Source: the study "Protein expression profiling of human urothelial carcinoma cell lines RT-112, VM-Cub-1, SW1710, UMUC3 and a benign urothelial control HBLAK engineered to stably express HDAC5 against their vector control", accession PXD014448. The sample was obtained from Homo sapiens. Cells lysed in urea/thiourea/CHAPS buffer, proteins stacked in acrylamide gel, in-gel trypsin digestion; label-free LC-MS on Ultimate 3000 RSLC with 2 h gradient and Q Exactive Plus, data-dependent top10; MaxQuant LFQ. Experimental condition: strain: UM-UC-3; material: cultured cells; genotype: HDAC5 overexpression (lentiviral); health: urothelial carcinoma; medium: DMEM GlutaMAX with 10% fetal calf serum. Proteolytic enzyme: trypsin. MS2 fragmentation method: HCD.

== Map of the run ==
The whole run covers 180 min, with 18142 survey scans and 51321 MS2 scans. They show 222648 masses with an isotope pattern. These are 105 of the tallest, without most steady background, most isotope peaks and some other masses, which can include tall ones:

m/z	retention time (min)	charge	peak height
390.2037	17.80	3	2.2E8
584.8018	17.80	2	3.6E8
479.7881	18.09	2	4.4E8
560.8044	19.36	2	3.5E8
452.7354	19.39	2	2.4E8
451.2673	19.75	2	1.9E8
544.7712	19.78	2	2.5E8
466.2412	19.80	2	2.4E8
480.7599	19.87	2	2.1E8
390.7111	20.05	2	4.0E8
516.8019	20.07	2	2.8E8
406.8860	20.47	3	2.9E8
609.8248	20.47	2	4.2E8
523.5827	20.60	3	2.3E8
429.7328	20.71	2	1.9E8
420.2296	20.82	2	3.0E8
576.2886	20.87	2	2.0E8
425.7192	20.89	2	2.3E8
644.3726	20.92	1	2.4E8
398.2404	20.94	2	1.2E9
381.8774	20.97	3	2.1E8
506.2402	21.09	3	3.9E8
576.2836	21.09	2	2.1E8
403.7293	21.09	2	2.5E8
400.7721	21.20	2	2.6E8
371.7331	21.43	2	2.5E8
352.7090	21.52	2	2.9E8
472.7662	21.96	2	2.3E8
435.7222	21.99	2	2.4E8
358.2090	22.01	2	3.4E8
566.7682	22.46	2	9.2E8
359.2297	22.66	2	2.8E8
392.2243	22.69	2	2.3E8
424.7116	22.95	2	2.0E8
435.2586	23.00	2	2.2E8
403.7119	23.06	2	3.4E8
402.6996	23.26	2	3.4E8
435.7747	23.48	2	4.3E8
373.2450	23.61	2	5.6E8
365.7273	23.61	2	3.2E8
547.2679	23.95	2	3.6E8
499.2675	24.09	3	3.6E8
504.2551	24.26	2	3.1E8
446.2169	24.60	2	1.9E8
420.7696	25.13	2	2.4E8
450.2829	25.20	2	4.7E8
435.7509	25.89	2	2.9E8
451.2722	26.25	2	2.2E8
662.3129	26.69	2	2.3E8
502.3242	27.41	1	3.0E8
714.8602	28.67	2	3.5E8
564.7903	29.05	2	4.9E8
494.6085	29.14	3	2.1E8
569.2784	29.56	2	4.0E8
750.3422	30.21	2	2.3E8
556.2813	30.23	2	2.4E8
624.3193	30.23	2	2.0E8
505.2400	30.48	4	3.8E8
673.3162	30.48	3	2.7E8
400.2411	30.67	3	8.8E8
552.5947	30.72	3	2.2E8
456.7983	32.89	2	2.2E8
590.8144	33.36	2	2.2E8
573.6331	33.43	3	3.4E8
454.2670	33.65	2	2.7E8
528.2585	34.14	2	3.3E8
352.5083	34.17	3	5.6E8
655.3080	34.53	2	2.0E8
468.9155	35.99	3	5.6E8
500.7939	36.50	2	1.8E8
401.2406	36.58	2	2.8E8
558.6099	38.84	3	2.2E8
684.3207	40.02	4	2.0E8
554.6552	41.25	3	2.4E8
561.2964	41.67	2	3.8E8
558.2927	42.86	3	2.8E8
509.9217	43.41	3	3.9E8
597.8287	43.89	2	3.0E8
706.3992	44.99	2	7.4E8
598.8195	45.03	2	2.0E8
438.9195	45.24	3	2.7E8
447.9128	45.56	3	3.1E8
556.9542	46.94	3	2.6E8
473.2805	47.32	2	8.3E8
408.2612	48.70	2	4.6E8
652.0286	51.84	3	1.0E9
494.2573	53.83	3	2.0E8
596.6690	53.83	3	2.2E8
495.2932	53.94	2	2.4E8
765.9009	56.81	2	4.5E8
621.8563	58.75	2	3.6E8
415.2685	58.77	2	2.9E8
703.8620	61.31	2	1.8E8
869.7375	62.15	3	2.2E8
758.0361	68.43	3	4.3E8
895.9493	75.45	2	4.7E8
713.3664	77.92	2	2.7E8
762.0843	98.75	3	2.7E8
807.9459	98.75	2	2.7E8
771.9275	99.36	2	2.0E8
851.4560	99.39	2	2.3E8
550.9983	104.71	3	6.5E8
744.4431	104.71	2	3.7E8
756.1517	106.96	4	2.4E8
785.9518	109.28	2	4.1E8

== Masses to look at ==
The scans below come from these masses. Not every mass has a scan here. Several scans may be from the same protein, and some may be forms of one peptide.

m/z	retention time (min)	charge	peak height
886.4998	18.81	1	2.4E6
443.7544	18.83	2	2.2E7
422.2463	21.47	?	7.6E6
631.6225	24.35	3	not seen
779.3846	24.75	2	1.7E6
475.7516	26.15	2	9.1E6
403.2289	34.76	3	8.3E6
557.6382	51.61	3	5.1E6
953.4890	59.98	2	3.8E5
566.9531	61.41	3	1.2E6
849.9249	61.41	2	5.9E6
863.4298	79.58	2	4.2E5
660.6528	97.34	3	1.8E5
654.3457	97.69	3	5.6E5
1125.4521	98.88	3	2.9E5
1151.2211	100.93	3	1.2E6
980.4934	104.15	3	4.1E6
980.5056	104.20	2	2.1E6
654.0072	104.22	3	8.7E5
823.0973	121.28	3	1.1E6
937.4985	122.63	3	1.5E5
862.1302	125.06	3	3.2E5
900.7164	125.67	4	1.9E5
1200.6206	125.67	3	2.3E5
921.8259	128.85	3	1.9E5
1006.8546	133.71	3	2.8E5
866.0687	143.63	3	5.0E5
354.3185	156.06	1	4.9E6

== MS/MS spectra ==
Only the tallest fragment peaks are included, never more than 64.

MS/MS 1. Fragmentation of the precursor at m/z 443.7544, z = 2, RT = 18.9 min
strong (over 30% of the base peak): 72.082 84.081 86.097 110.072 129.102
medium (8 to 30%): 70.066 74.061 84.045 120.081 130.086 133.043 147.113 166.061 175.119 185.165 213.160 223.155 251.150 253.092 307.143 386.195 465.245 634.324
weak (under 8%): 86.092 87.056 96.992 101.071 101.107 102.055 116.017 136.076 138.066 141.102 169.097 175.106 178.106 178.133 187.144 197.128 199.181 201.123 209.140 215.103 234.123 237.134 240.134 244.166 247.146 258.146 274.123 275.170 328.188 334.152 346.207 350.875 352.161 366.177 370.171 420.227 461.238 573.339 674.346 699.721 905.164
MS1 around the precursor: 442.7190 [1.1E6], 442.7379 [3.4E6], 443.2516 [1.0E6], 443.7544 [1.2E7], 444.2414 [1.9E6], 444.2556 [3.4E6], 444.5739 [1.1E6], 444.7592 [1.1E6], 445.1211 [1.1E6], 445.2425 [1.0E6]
Putative IDs:
#1 VLVNDAQK (0.99)
Source protein: Transcription intermediary factor 1-beta (TRIM28, Q13263)
Peak labels: imm(L/I) 86.097, imm(V) 72.082, y1-H2O 129.102, imm(K-NH3) 84.081, y1 147.113, a2 185.165, y1-NH3 130.086, imm(Q-NH3) 84.045, b2 213.160, imm(Q) 101.071, y6 674.346, y2-NH3 258.146, y3 346.207, imm(K) 101.107, imm(N) 87.056, y2 275.170, y4 461.238

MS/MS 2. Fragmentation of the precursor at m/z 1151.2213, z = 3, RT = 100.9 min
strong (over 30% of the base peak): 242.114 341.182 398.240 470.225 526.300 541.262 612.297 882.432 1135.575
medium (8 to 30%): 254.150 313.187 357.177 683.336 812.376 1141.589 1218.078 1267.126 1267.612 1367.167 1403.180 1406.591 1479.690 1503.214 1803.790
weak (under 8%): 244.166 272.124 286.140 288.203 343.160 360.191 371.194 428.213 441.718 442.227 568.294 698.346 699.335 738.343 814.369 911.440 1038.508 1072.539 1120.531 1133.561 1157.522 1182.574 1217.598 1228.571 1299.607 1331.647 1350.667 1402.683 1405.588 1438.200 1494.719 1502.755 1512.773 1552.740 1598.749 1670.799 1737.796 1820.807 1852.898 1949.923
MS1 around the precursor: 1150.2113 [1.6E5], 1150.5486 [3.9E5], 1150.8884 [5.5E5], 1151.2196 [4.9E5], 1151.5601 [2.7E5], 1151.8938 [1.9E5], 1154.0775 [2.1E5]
Putative IDs: unknown

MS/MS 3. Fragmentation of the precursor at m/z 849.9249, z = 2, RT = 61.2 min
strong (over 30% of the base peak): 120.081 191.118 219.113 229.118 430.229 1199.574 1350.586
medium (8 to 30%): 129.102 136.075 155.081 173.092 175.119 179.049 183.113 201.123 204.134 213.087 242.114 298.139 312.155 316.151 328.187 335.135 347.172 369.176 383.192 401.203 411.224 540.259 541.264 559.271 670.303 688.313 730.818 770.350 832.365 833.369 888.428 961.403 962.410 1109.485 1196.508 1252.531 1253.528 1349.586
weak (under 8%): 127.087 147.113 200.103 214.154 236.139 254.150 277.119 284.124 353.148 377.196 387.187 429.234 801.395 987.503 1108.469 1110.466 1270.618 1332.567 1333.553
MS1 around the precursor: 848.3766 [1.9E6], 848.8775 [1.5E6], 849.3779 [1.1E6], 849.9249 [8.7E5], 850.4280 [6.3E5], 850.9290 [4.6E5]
Putative IDs:
#1 IDVTAPDVSIEEPEGK (0.99)
Source protein: Neuroblast differentiation-associated protein AHNAK (AHNAK, Q09666)
Peak labels: y11 1199.574, y4 430.229, b2 229.118, y5-H2O 541.264, y8 888.428, a2 201.123, y2 204.134, int(APDV) 383.192, int(PDV) 312.155, y6 688.313, y3-NH3 316.151, b4-H2O 411.224, y1-H2O 129.102, y5 559.271, y6-H2O 670.303, b3 328.187, int(DVTA) 387.187, y9 987.503, y12 1270.618, y1 147.113, int(APD) 284.124, y7 801.395, b4 429.234
Further peaks fit a co-eluting peptide: FAQPGSFEYEYAMR (2+), giving y1 175.119, b2 219.113, b3 347.172, y3 377.196, y4 540.259, y6 832.365, y7 961.403, y8 1108.469, y10 1252.531, y11 1349.586

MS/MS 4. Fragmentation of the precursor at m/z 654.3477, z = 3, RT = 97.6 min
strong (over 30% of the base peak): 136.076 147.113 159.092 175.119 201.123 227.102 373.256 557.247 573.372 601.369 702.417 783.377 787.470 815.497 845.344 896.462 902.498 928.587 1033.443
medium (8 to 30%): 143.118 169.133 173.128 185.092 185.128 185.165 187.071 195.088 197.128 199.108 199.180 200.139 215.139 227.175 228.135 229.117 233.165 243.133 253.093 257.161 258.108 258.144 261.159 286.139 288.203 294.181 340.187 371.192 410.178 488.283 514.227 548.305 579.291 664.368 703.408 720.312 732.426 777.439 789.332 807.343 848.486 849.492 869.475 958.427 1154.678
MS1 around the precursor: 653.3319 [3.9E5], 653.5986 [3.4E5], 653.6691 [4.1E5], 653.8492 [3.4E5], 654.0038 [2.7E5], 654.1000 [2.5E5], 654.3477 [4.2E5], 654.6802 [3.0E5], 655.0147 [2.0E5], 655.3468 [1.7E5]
Putative IDs:
#1 HGSGAFYSPELLEALTLR (0.90)
Source protein: Protein KTI12 homolog (KTI12, Q96EK9)
Peak labels: imm(Y) 136.076, y1 175.119, y6 702.417, y7 815.497, y5 573.372, b6 557.247, b10 1033.443, y8 928.587, y10 1154.678, b8-H2O 789.332, b8 807.343, y2 288.203, b5 410.178, b7 720.312, int(PEL) 340.187, b2 195.088

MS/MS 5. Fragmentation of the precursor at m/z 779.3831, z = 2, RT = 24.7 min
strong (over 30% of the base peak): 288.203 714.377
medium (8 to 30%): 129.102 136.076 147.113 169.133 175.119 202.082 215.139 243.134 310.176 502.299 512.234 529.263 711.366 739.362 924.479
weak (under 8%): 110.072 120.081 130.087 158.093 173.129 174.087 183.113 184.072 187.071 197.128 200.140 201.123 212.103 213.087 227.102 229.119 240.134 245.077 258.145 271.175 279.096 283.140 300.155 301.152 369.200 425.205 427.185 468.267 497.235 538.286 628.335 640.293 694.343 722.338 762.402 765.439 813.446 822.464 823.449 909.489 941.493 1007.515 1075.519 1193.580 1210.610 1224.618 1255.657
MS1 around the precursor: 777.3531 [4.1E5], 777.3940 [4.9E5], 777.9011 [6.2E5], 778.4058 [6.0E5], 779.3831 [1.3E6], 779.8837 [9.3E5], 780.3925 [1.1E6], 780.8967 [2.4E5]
Putative IDs:
#1 IEGEM(cam)QVPDVDIR (0.45)
#2 (cam)-IEGEMQVPDVDIR (0.15)
#3 IEGE(cam)MQVPDVDIR (0.10)
Source protein: Neuroblast differentiation-associated protein AHNAK (AHNAK, Q09666), if the peptide is right
Peak labels, taking the likeliest candidate: y2 288.203, y6 714.377, y1 175.119, b2 243.134, a2 215.139, y8-NH3 924.479, y4 502.299, int(VP-CO) 169.133, b3 300.155, y7 813.446, int(PD) 213.087, int(VP) 197.128, int(DI-CO) 201.123, int(PDVD) 427.185, y1-NH3 158.093, y2-NH3 271.175, int(EG) 187.071, int(DI) 229.119

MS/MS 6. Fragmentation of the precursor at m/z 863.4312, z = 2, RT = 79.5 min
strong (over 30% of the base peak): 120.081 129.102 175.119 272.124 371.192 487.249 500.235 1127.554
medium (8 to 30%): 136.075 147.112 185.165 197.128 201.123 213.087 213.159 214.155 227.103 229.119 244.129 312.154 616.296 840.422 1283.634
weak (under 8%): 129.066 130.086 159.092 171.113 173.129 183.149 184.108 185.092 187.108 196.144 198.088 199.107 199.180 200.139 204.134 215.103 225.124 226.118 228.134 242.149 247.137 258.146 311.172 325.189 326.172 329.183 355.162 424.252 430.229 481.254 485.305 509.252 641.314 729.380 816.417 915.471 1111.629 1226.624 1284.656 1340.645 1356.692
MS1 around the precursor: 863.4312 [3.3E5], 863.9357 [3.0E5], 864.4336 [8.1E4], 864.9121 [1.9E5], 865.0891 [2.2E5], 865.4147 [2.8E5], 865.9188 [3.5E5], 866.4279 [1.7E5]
Putative IDs:
#1 (cam)-VDVEVPDVSLEGPEGK (0.75)
Source protein: Neuroblast differentiation-associated protein AHNAK (AHNAK, Q09666), if the peptide is right
Peak labels: b2 272.124, a1 129.102, b3 371.192, y11 1127.554, b4 500.235, y5 487.249, y1 147.112, a2 244.129, y6 616.296, int(PE) 227.103, int(PD) 213.087, int(VP) 197.128, int(VE) 229.119, int(VPD) 312.154, int(SL) 201.123, int(SL-CO) 173.129, y9 915.471, y4 430.229, y7 729.380, y2-NH3 187.108, int(PE-CO) 199.107, y2 204.134, y1-NH3 130.086, int(EVP) 326.172, int(PD-CO) 185.092, y12 1226.624, int(DV) 215.103, int(PDVSLE) 641.314

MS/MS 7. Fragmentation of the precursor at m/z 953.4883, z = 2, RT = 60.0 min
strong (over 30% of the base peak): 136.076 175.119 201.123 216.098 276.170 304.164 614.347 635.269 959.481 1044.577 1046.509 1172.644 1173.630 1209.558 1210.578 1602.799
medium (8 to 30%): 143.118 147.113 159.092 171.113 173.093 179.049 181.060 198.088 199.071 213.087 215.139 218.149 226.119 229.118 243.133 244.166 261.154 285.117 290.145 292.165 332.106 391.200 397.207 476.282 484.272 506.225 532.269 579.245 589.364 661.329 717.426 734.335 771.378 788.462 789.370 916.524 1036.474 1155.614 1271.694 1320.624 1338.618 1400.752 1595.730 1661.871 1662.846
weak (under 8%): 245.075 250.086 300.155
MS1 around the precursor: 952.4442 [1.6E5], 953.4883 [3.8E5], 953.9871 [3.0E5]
Putative IDs:
#1 (cam)-VFSDEVQQQAQLSTIR (0.65)
Source protein: Eukaryotic translation initiation factor 3 subunit L (EIF3L, Q9Y262), if the peptide is right
Peak labels: a2 276.170, y1 175.119, y10 1172.644, b2 304.164, b5 635.269, y14 1602.799, y9 1044.577, int(LS) 201.123, y4 476.282, int(EV) 229.118, y8 916.524, y7 788.462, b3 391.200, y11 1271.694, y5 589.364, y6 717.426, y12 1400.752, b6 734.335, y10-NH3 1155.614, b4 506.225, int(TI) 215.139, int(SDE) 332.106, int(DE) 245.075

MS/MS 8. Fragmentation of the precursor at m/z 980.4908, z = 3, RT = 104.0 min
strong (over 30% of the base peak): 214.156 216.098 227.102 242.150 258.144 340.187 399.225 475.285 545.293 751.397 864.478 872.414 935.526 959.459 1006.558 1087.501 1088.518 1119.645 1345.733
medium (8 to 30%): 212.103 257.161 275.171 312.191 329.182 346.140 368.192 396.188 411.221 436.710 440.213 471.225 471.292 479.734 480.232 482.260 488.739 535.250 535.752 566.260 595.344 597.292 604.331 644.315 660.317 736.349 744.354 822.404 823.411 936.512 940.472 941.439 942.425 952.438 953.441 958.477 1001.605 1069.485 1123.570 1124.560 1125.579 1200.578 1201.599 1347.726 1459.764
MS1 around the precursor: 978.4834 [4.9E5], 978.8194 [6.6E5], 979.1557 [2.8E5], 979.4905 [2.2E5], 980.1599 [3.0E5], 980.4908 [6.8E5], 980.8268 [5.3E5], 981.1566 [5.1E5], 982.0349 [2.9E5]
Putative IDs:
#1 M(ox)RGLPFTATAEEVVAFFGQHC(cam)PITGGK as its M+2 isotope (0.45)
Source protein: Epithelial splicing regulatory protein 1 (ESRP1, Q6NXG1), if the peptide is right
Peak labels: y5 475.285, y11 1201.599

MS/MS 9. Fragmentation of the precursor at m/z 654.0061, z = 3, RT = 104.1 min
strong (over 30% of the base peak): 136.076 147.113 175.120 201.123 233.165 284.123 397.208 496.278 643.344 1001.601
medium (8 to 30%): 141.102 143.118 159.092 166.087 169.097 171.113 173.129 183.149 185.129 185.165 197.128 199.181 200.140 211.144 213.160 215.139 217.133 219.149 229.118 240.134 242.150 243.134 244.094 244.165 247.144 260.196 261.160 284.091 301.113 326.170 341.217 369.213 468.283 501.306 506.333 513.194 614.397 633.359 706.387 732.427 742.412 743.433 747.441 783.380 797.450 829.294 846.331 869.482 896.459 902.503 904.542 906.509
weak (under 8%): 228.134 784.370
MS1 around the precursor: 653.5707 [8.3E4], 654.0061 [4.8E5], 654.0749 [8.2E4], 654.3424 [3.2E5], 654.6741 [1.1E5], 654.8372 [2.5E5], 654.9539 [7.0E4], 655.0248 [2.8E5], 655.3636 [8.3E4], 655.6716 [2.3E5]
Putative IDs:
#1 EGDQTSNNIPADIVFVLK (0.90)
Source protein: DnaJ homolog subfamily B member 1 (DNAJB1, P25685)
Peak labels: y9 1001.601, y1 147.113, b8-NH3 829.294, y2 260.196, b5-H2O 513.194, y9²⁺ 501.306, b8 846.331, y4 506.333, b3-H2O 284.091, y8 904.542

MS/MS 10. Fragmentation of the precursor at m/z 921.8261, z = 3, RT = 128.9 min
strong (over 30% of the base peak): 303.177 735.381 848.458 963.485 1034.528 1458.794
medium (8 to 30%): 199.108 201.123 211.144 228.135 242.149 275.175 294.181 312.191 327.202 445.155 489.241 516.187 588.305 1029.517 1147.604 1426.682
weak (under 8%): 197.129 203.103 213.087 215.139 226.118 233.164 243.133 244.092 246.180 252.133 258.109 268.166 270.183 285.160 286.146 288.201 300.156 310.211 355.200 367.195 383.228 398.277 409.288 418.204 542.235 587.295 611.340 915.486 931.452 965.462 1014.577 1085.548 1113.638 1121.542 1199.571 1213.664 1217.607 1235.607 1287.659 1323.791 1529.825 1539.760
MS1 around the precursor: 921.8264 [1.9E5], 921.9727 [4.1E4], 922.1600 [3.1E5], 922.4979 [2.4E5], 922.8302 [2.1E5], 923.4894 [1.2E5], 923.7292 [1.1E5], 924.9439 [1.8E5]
Putative IDs:
#1 GLVGVGEASYSTIAPTLIADLFVADQR (0.99)
Source protein: Protein spinster homolog 1 (SPNS1, Q9H2V7)
Peak labels: y2 303.177, y9 1034.528, y6 735.381, y8 963.485, y13 1458.794, y7 848.458, y10 1147.604, int(PTL-H2O) 294.181, y4 489.241, y5 588.305, int(PTL) 312.191, int(PT) 199.108, b4 327.202, int(TI) 215.139, int(TI-H2O) 197.129, y14 1529.825, b14-H2O 1287.659, b12 1121.542, int(PTLIAD) 611.340, int(GEA) 258.109, int(DQ) 244.092, y3 418.204, int(TIAP) 383.228, y2-NH3 286.146, int(IAD) 300.156, b3 270.183

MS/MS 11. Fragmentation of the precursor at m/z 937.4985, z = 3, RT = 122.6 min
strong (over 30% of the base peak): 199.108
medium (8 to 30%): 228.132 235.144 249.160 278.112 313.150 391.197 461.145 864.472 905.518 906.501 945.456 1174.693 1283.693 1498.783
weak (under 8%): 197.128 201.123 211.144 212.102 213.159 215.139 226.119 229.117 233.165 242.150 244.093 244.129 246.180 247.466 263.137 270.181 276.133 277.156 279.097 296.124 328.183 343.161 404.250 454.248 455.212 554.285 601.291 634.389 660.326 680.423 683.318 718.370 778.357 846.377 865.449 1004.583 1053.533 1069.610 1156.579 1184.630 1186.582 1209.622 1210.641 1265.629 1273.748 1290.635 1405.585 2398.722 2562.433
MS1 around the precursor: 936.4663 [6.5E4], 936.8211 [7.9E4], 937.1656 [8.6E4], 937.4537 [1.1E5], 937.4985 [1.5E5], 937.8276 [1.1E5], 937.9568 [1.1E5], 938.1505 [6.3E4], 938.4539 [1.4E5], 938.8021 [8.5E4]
Putative IDs:
#1 FTEGVLYNQFLSQVDFELLLAHAR (0.90)
Source protein: General transcription factor IIH subunit 4 (GTF2H4, Q92759)
Peak labels: y8-NH3 905.518, y11 1283.693, y13 1498.783, y10 1184.630, y4 454.248, y9 1069.610, y6 680.423

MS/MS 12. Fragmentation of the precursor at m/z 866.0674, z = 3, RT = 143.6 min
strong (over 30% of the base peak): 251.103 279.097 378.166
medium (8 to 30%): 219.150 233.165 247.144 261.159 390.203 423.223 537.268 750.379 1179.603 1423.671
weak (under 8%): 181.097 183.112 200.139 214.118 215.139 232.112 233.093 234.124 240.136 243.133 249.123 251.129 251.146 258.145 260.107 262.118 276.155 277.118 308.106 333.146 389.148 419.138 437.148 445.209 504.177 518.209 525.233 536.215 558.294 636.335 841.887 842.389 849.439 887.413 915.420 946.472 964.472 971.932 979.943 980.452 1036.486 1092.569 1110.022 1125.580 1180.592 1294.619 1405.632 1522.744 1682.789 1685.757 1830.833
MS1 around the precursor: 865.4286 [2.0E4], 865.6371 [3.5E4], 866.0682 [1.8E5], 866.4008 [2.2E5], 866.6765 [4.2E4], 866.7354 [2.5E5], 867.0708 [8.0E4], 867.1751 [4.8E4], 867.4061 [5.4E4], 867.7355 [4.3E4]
Putative IDs:
#1 DYVFIEFC(cam)VEDSKDVNVNFEK (0.99)
Source protein: Prostaglandin E synthase 3 (PTGES3, Q15185)
Peak labels: a2 251.103, b2 279.097, b3 378.166, int(FI-CO) 233.165, y4 537.268, int(FI) 261.159, int(FIE) 390.203, y12 1423.671, int(VF) 247.144, y3 423.223, y6 750.379, y10 1179.603, int(VF-CO) 219.150, y17²⁺ 1036.486, int(EFC(cam)) 437.148, y11 1294.619, y2-H2O 258.145, int(IE) 243.133, int(EFC(cam)-H2O) 419.138, y16²⁺+i 980.452, int(FC(cam)) 308.106, int(EF-CO) 249.123, b4 525.233, y14²⁺+i 842.389, int(C(cam)V-CO) 232.112, y15²⁺ 915.420, y8 964.472, y7 849.439, y13 1522.744, int(C(cam)V) 260.107, y5 636.335, y14²⁺ 841.887, y2 276.155, int(NF-CO) 234.124, int(EF) 277.118, y16²⁺ 979.943, int(C(cam)VE) 389.148, int(IE-CO) 215.139, int(VN) 214.118, b16-H2O²⁺ 971.932, y9 1092.569, int(NF) 262.118, y18²⁺ 1110.022, int(EFC(cam)V) 536.215, int(C(cam)VED) 504.177, y8-H2O 946.472

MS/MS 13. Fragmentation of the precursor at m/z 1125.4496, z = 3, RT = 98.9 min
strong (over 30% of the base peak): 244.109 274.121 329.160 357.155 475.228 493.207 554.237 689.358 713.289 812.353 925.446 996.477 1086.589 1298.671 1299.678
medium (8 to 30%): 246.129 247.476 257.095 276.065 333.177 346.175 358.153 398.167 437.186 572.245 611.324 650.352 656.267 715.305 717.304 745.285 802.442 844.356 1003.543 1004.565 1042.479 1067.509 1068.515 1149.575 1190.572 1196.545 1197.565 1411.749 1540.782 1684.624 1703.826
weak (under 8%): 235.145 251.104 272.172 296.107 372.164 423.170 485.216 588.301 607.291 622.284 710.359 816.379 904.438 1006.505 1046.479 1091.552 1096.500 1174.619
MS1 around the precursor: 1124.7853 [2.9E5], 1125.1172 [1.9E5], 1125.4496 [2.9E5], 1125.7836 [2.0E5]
Putative IDs:
#1 MAGWQSYVDN(deam)LMC(cam)DGC(cam)C(cam)QEAAIVGYC(cam)DAK as its M+1 isotope (0.50)
#2 MAGWQSYVDNLMC(cam)DGC(cam)C(cam)Q(deam)EAAIVGYC(cam)DAK as its M+1 isotope (0.15)
#3 MAGWQ(deam)SYVDNLMC(cam)DGC(cam)C(cam)QEAAIVGYC(cam)DAK as its M+1 isotope (0.15)
#4 MAGWQSYVDNLMC(cam)DGC(cam)C(cam)QEAAIVGYC(cam)DAK as its M+2 isotope (0.10)
Source protein: Profilin-2 (PFN2, P35080)
Peak labels, taking the likeliest candidate: y6 713.289, y6²⁺ 357.155, y7 812.353, y9 996.477, y8 925.446, y4 493.207, y10+i 1068.515, y7-NH3²⁺ 398.167, y5 656.267, y10 1067.509, y3 333.177, y11 1196.545, int(GWQ) 372.164

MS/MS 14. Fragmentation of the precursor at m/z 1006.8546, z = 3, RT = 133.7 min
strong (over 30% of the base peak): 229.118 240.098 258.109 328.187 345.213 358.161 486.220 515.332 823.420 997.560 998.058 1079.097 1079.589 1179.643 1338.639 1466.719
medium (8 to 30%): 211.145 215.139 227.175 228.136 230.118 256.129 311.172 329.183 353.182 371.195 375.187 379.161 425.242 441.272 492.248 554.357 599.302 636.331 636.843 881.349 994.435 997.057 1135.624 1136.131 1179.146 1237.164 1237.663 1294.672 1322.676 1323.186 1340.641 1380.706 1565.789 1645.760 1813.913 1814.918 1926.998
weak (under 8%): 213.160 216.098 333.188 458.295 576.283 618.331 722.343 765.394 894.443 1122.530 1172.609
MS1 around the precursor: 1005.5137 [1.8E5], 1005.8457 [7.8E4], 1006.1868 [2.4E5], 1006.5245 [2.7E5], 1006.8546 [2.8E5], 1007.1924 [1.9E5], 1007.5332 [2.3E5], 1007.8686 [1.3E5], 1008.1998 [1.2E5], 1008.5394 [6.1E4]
Putative IDs:
#1 DLEQILTQYTTFVKPAFEEFC(cam)LPTK (0.90)
Source protein: Uridine-cytidine kinase 1 (UCK1, Q9HA47)
Peak labels: b2 229.118, y11 1338.639, y3 345.213, b4 486.220, b3 358.161, y3-NH3 328.187, y12 1466.719, y22-NH3²⁺+i 1323.186, b5 599.302, y15+i 1814.918, int(LEQ-H2O) 353.182, y4-NH3 441.272, y15 1813.913, y22-NH3²⁺ 1322.676, y13 1565.789, int(LEQ) 371.195, y7 894.443, y6 765.394, y4 458.295, y5 618.331

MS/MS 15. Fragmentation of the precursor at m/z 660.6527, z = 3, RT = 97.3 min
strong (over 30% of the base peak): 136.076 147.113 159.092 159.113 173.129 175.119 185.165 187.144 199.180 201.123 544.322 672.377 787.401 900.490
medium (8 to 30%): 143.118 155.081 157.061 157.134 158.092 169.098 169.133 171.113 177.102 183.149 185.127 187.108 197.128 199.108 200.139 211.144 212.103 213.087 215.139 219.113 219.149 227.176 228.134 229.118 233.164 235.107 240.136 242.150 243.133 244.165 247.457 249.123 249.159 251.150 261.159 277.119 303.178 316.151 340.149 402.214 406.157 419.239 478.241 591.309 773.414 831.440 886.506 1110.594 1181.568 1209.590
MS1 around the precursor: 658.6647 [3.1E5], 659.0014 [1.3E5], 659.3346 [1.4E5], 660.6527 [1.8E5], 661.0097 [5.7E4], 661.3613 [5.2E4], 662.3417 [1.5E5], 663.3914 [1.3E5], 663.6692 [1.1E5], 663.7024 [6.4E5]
Putative IDs:
#1 SVEFEEMDILDQGALQR (0.99)
Source protein: UDP-glucose 4-epimerase (GALE, Q14376)
Peak labels: y1 175.119, y5 544.322, a2 159.113, y7 787.401, y6 672.377, y8 900.490, b2 187.108, int(GAL) 242.150, b3 316.151, b2-H2O 169.098, y2 303.178, y1-NH3 158.092, y10-H2O 1110.594

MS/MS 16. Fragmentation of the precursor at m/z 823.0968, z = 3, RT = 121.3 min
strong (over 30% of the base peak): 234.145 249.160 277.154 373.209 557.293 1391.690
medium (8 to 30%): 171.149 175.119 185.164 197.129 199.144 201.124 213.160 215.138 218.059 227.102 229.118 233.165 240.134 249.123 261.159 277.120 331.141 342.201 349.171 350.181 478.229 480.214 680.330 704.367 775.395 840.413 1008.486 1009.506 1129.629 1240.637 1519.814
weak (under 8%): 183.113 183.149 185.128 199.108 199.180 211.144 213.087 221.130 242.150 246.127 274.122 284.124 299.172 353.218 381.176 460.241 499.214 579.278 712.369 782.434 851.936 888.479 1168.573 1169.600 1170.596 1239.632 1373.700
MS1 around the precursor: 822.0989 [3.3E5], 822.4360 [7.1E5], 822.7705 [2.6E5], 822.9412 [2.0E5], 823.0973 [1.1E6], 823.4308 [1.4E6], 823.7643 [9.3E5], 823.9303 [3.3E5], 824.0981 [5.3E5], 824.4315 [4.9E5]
Putative IDs:
#1 YLVELGC(cam)IKPLC(cam)DLLTVMDSK (0.90)
Source protein: Importin subunit alpha-5 (KPNA1, P52294)
Peak labels: a2 249.160, b2 277.154, y12 1391.690, y2 234.145, int(LGC(cam)) 331.141, y6 680.330, y7-H2O 775.395, y4 480.214, int(LVE) 342.201, y3 349.171, y5 579.278, y8-H2O 888.479, y12-H2O 1373.700, int(PLC(cam)DLL) 712.369

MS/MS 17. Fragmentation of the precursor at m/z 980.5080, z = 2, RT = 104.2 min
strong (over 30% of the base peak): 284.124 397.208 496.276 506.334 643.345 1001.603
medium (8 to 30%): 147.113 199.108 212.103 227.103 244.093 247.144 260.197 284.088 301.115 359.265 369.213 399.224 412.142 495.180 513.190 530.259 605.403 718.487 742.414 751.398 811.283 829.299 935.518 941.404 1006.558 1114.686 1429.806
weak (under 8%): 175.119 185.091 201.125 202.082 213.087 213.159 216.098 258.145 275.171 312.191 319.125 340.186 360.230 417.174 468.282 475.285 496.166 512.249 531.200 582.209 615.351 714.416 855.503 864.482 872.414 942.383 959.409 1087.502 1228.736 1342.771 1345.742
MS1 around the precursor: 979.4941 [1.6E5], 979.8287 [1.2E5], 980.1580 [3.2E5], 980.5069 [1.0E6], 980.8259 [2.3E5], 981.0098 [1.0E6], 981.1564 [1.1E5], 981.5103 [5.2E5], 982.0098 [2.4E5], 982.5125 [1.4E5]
The same neutral mass as scan 9, in a different charge state and at about the same time. Recurring here: scan 9's y1, y2, y4 and y9.
Putative IDs:
#1 EGDQTSNNIPADIVFVLK (0.99)
Source protein: DnaJ homolog subfamily B member 1 (DNAJB1, P25685)
Peak labels: y9 1001.603, int(IPAD) 397.208, int(PADIVF) 643.345, y4 506.334, int(PAD) 284.124, int(PADIV) 496.276, y2 260.197, b3-H2O 284.088, int(GDQ) 301.115, b5-H2O 513.190, y1 147.113, y5 605.403, int(DQ) 244.093, y3 359.265, y6 718.487, y13 1429.806, int(VF) 247.144, y10 1114.686, b9-H2O 941.404, b8-NH3 829.299, b4-H2O 412.142, int(ADIV) 399.224, b9 959.409, b9-NH3 942.383, y12 1342.771, y11 1228.736, int(IVF) 360.230, int(DQ-CO) 216.098, int(IV) 213.159, b5 531.200, int(TSNN) 417.174, int(SN) 202.082

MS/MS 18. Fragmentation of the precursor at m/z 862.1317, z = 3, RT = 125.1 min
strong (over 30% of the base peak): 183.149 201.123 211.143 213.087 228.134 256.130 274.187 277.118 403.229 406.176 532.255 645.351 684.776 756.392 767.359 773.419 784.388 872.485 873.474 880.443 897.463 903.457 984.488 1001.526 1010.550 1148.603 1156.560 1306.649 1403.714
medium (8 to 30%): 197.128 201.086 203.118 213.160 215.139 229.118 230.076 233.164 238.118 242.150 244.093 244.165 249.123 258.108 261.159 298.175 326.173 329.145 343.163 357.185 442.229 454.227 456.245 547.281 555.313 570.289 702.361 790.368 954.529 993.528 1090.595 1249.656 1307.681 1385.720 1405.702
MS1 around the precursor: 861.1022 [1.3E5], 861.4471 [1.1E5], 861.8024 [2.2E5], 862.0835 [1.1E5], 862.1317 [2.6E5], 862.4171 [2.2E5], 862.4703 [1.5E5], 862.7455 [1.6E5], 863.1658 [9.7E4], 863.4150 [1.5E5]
Putative IDs: unknown

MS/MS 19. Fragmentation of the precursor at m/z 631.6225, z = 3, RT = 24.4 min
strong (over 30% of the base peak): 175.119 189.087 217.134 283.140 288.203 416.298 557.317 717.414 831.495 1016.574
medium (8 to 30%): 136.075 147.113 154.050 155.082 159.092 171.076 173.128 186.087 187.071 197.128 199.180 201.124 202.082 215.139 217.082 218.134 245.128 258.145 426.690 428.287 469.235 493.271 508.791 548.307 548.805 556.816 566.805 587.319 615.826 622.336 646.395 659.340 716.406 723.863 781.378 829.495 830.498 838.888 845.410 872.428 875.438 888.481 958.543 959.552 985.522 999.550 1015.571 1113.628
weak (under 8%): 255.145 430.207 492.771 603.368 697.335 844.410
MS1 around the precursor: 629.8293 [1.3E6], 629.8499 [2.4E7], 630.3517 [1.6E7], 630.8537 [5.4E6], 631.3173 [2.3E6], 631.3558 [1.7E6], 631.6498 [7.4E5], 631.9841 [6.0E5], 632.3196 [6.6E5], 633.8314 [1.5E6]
Putative IDs:
#1 SEDDESGAGELTREELR (0.99)
Source protein: DNA replication licensing factor MCM7 (MCM7, P33993)
Peak labels: y2 288.203, y1 175.119, a2 189.087, y15²⁺ 838.888, y12²⁺ 659.340, b2 217.082, y13²⁺ 723.863, int(GAG) 186.087, y11²⁺ 615.826, y14²⁺ 781.378, y10²⁺ 587.319

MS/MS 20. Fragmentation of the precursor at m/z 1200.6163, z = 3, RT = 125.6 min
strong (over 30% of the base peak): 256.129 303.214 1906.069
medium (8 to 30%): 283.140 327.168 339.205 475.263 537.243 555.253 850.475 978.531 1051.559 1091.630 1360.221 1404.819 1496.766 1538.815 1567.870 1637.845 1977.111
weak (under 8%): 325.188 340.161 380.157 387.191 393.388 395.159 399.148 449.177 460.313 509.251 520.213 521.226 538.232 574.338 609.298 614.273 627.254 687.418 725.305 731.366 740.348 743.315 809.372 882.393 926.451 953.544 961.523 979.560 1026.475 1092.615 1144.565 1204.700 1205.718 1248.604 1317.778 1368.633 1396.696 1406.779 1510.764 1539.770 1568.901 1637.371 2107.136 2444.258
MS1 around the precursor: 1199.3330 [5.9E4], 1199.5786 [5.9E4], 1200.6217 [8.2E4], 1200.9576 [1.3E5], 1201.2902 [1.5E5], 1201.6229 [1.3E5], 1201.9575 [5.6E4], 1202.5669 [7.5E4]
Putative IDs:
#1 (ac)-AAAAPNAGGSAPETAGSAEAPLQYSLLLQYLVGDKR (0.90)
Source protein: Mitochondrial import inner membrane translocase subunit Tim22 (TIMM22, Q9Y584)
Peak labels: b3 256.129, y2 303.214, y16 1906.069, int(APN) 283.140, b4 327.168, y9 1091.630, y8 978.531, y13 1567.870, y25²⁺ 1360.221, int(PLQ) 339.205, y7 850.475, y17 1977.111, y12 1404.819, y4 475.263, y10 1204.700, y32²⁺ 1637.371, y6 687.418, y5 574.338, y16²⁺ 953.544, b7 609.298, y8-NH3 961.523, y11 1317.778, int(PNAG) 340.161, b6-NH3 521.226

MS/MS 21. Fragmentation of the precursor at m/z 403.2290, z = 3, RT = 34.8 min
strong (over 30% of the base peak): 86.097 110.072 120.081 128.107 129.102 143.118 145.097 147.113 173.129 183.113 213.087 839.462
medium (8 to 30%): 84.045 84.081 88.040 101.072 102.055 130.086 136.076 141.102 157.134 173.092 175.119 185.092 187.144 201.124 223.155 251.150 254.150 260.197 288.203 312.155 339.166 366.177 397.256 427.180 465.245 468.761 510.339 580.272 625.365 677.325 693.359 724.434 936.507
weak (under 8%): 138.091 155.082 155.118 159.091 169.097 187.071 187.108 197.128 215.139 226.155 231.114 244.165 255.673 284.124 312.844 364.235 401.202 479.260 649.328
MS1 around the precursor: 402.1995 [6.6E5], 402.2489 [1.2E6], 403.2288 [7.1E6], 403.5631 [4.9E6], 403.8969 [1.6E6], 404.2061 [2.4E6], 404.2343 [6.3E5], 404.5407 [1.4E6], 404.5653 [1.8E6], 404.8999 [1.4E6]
Putative IDs:
#1 VTAPDVDLHLK (0.99)
Source protein: Neuroblast differentiation-associated protein AHNAK (AHNAK, Q09666)
Peak labels: imm(L/I) 86.097, int(PD) 213.087, imm(H) 110.072, a2 173.129, b2-H2O 183.113, int(TA-CO) 145.097, y1-H2O 129.102, y7 839.462, y1 147.113, int(LH) 251.150, y8²⁺ 468.761, imm(K-NH3) 84.081, b2 201.124, y1-NH3 130.086, y3 397.256, int(PD-CO) 185.092, y6 724.434, y2 260.197, int(AP-CO) 141.102, int(DLH) 366.177, y5 625.365, y4 510.339, int(PDVD) 427.180, imm(D) 88.040, int(TA) 173.092, int(PDVDLH) 677.325, b3-H2O 254.150, int(LH-CO) 223.155, int(PDV) 312.155, int(VDLH) 465.245, y8 936.507, int(APD) 284.124, int(AP) 169.097, y8³⁺ 312.844, int(LHL) 364.235, int(DLHL) 479.260, a3 244.165, y4²⁺ 255.673, int(TA-H2O) 155.082

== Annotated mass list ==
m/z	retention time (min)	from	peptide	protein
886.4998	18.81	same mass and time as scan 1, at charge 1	VLVNDAQK	TRIM28
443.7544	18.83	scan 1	VLVNDAQK	TRIM28
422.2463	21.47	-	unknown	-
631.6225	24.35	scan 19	SEDDESGAGELTREELR	MCM7
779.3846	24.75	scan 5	IEGEM(cam)QVPDVDIR (only a guess)	AHNAK, if the peptide is right
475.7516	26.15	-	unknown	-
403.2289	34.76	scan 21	VTAPDVDLHLK	AHNAK
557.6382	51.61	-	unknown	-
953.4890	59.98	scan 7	(cam)-VFSDEVQQQAQLSTIR (uncertain)	EIF3L, if the peptide is right
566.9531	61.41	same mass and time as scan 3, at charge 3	IDVTAPDVSIEEPEGK	AHNAK
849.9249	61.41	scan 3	IDVTAPDVSIEEPEGK	AHNAK
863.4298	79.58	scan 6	(cam)-VDVEVPDVSLEGPEGK (uncertain)	AHNAK, if the peptide is right
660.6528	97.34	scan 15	SVEFEEMDILDQGALQR	GALE
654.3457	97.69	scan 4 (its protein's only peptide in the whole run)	HGSGAFYSPELLEALTLR	KTI12 (rests on one peptide)
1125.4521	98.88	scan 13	MAGWQSYVDN(deam)LMC(cam)DGC(cam)C(cam)QEAAIVGYC(cam)DAK as its M+1 isotope (uncertain)	PFN2
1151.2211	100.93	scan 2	unknown	-
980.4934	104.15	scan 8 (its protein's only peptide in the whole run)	M(ox)RGLPFTATAEEVVAFFGQHC(cam)PITGGK as its M+2 isotope (only a guess)	ESRP1, if the peptide is right (rests on one peptide)
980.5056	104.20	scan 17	EGDQTSNNIPADIVFVLK	DNAJB1
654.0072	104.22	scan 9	EGDQTSNNIPADIVFVLK	DNAJB1
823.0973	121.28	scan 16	YLVELGC(cam)IKPLC(cam)DLLTVMDSK	KPNA1
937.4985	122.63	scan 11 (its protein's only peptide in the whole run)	FTEGVLYNQFLSQVDFELLLAHAR	GTF2H4 (rests on one peptide)
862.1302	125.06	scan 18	unknown	-
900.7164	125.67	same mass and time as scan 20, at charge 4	(ac)-AAAAPNAGGSAPETAGSAEAPLQYSLLLQYLVGDKR	TIMM22
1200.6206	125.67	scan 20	(ac)-AAAAPNAGGSAPETAGSAEAPLQYSLLLQYLVGDKR	TIMM22
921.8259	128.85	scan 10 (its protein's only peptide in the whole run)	GLVGVGEASYSTIAPTLIADLFVADQR	SPNS1 (rests on one peptide)
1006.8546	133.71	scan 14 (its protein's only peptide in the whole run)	DLEQILTQYTTFVKPAFEEFC(cam)LPTK	UCK1 (rests on one peptide)
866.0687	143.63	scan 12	DYVFIEFC(cam)VEDSKDVNVNFEK	PTGES3
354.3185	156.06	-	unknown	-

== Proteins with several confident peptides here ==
- Scans 3 and 21: 2 peptides of Neuroblast differentiation-associated protein AHNAK (AHNAK, Q09666). These scans cover residues 785-800 and 4916-4926 of its 5890 residues. Scans 5 and 6 may belong here too.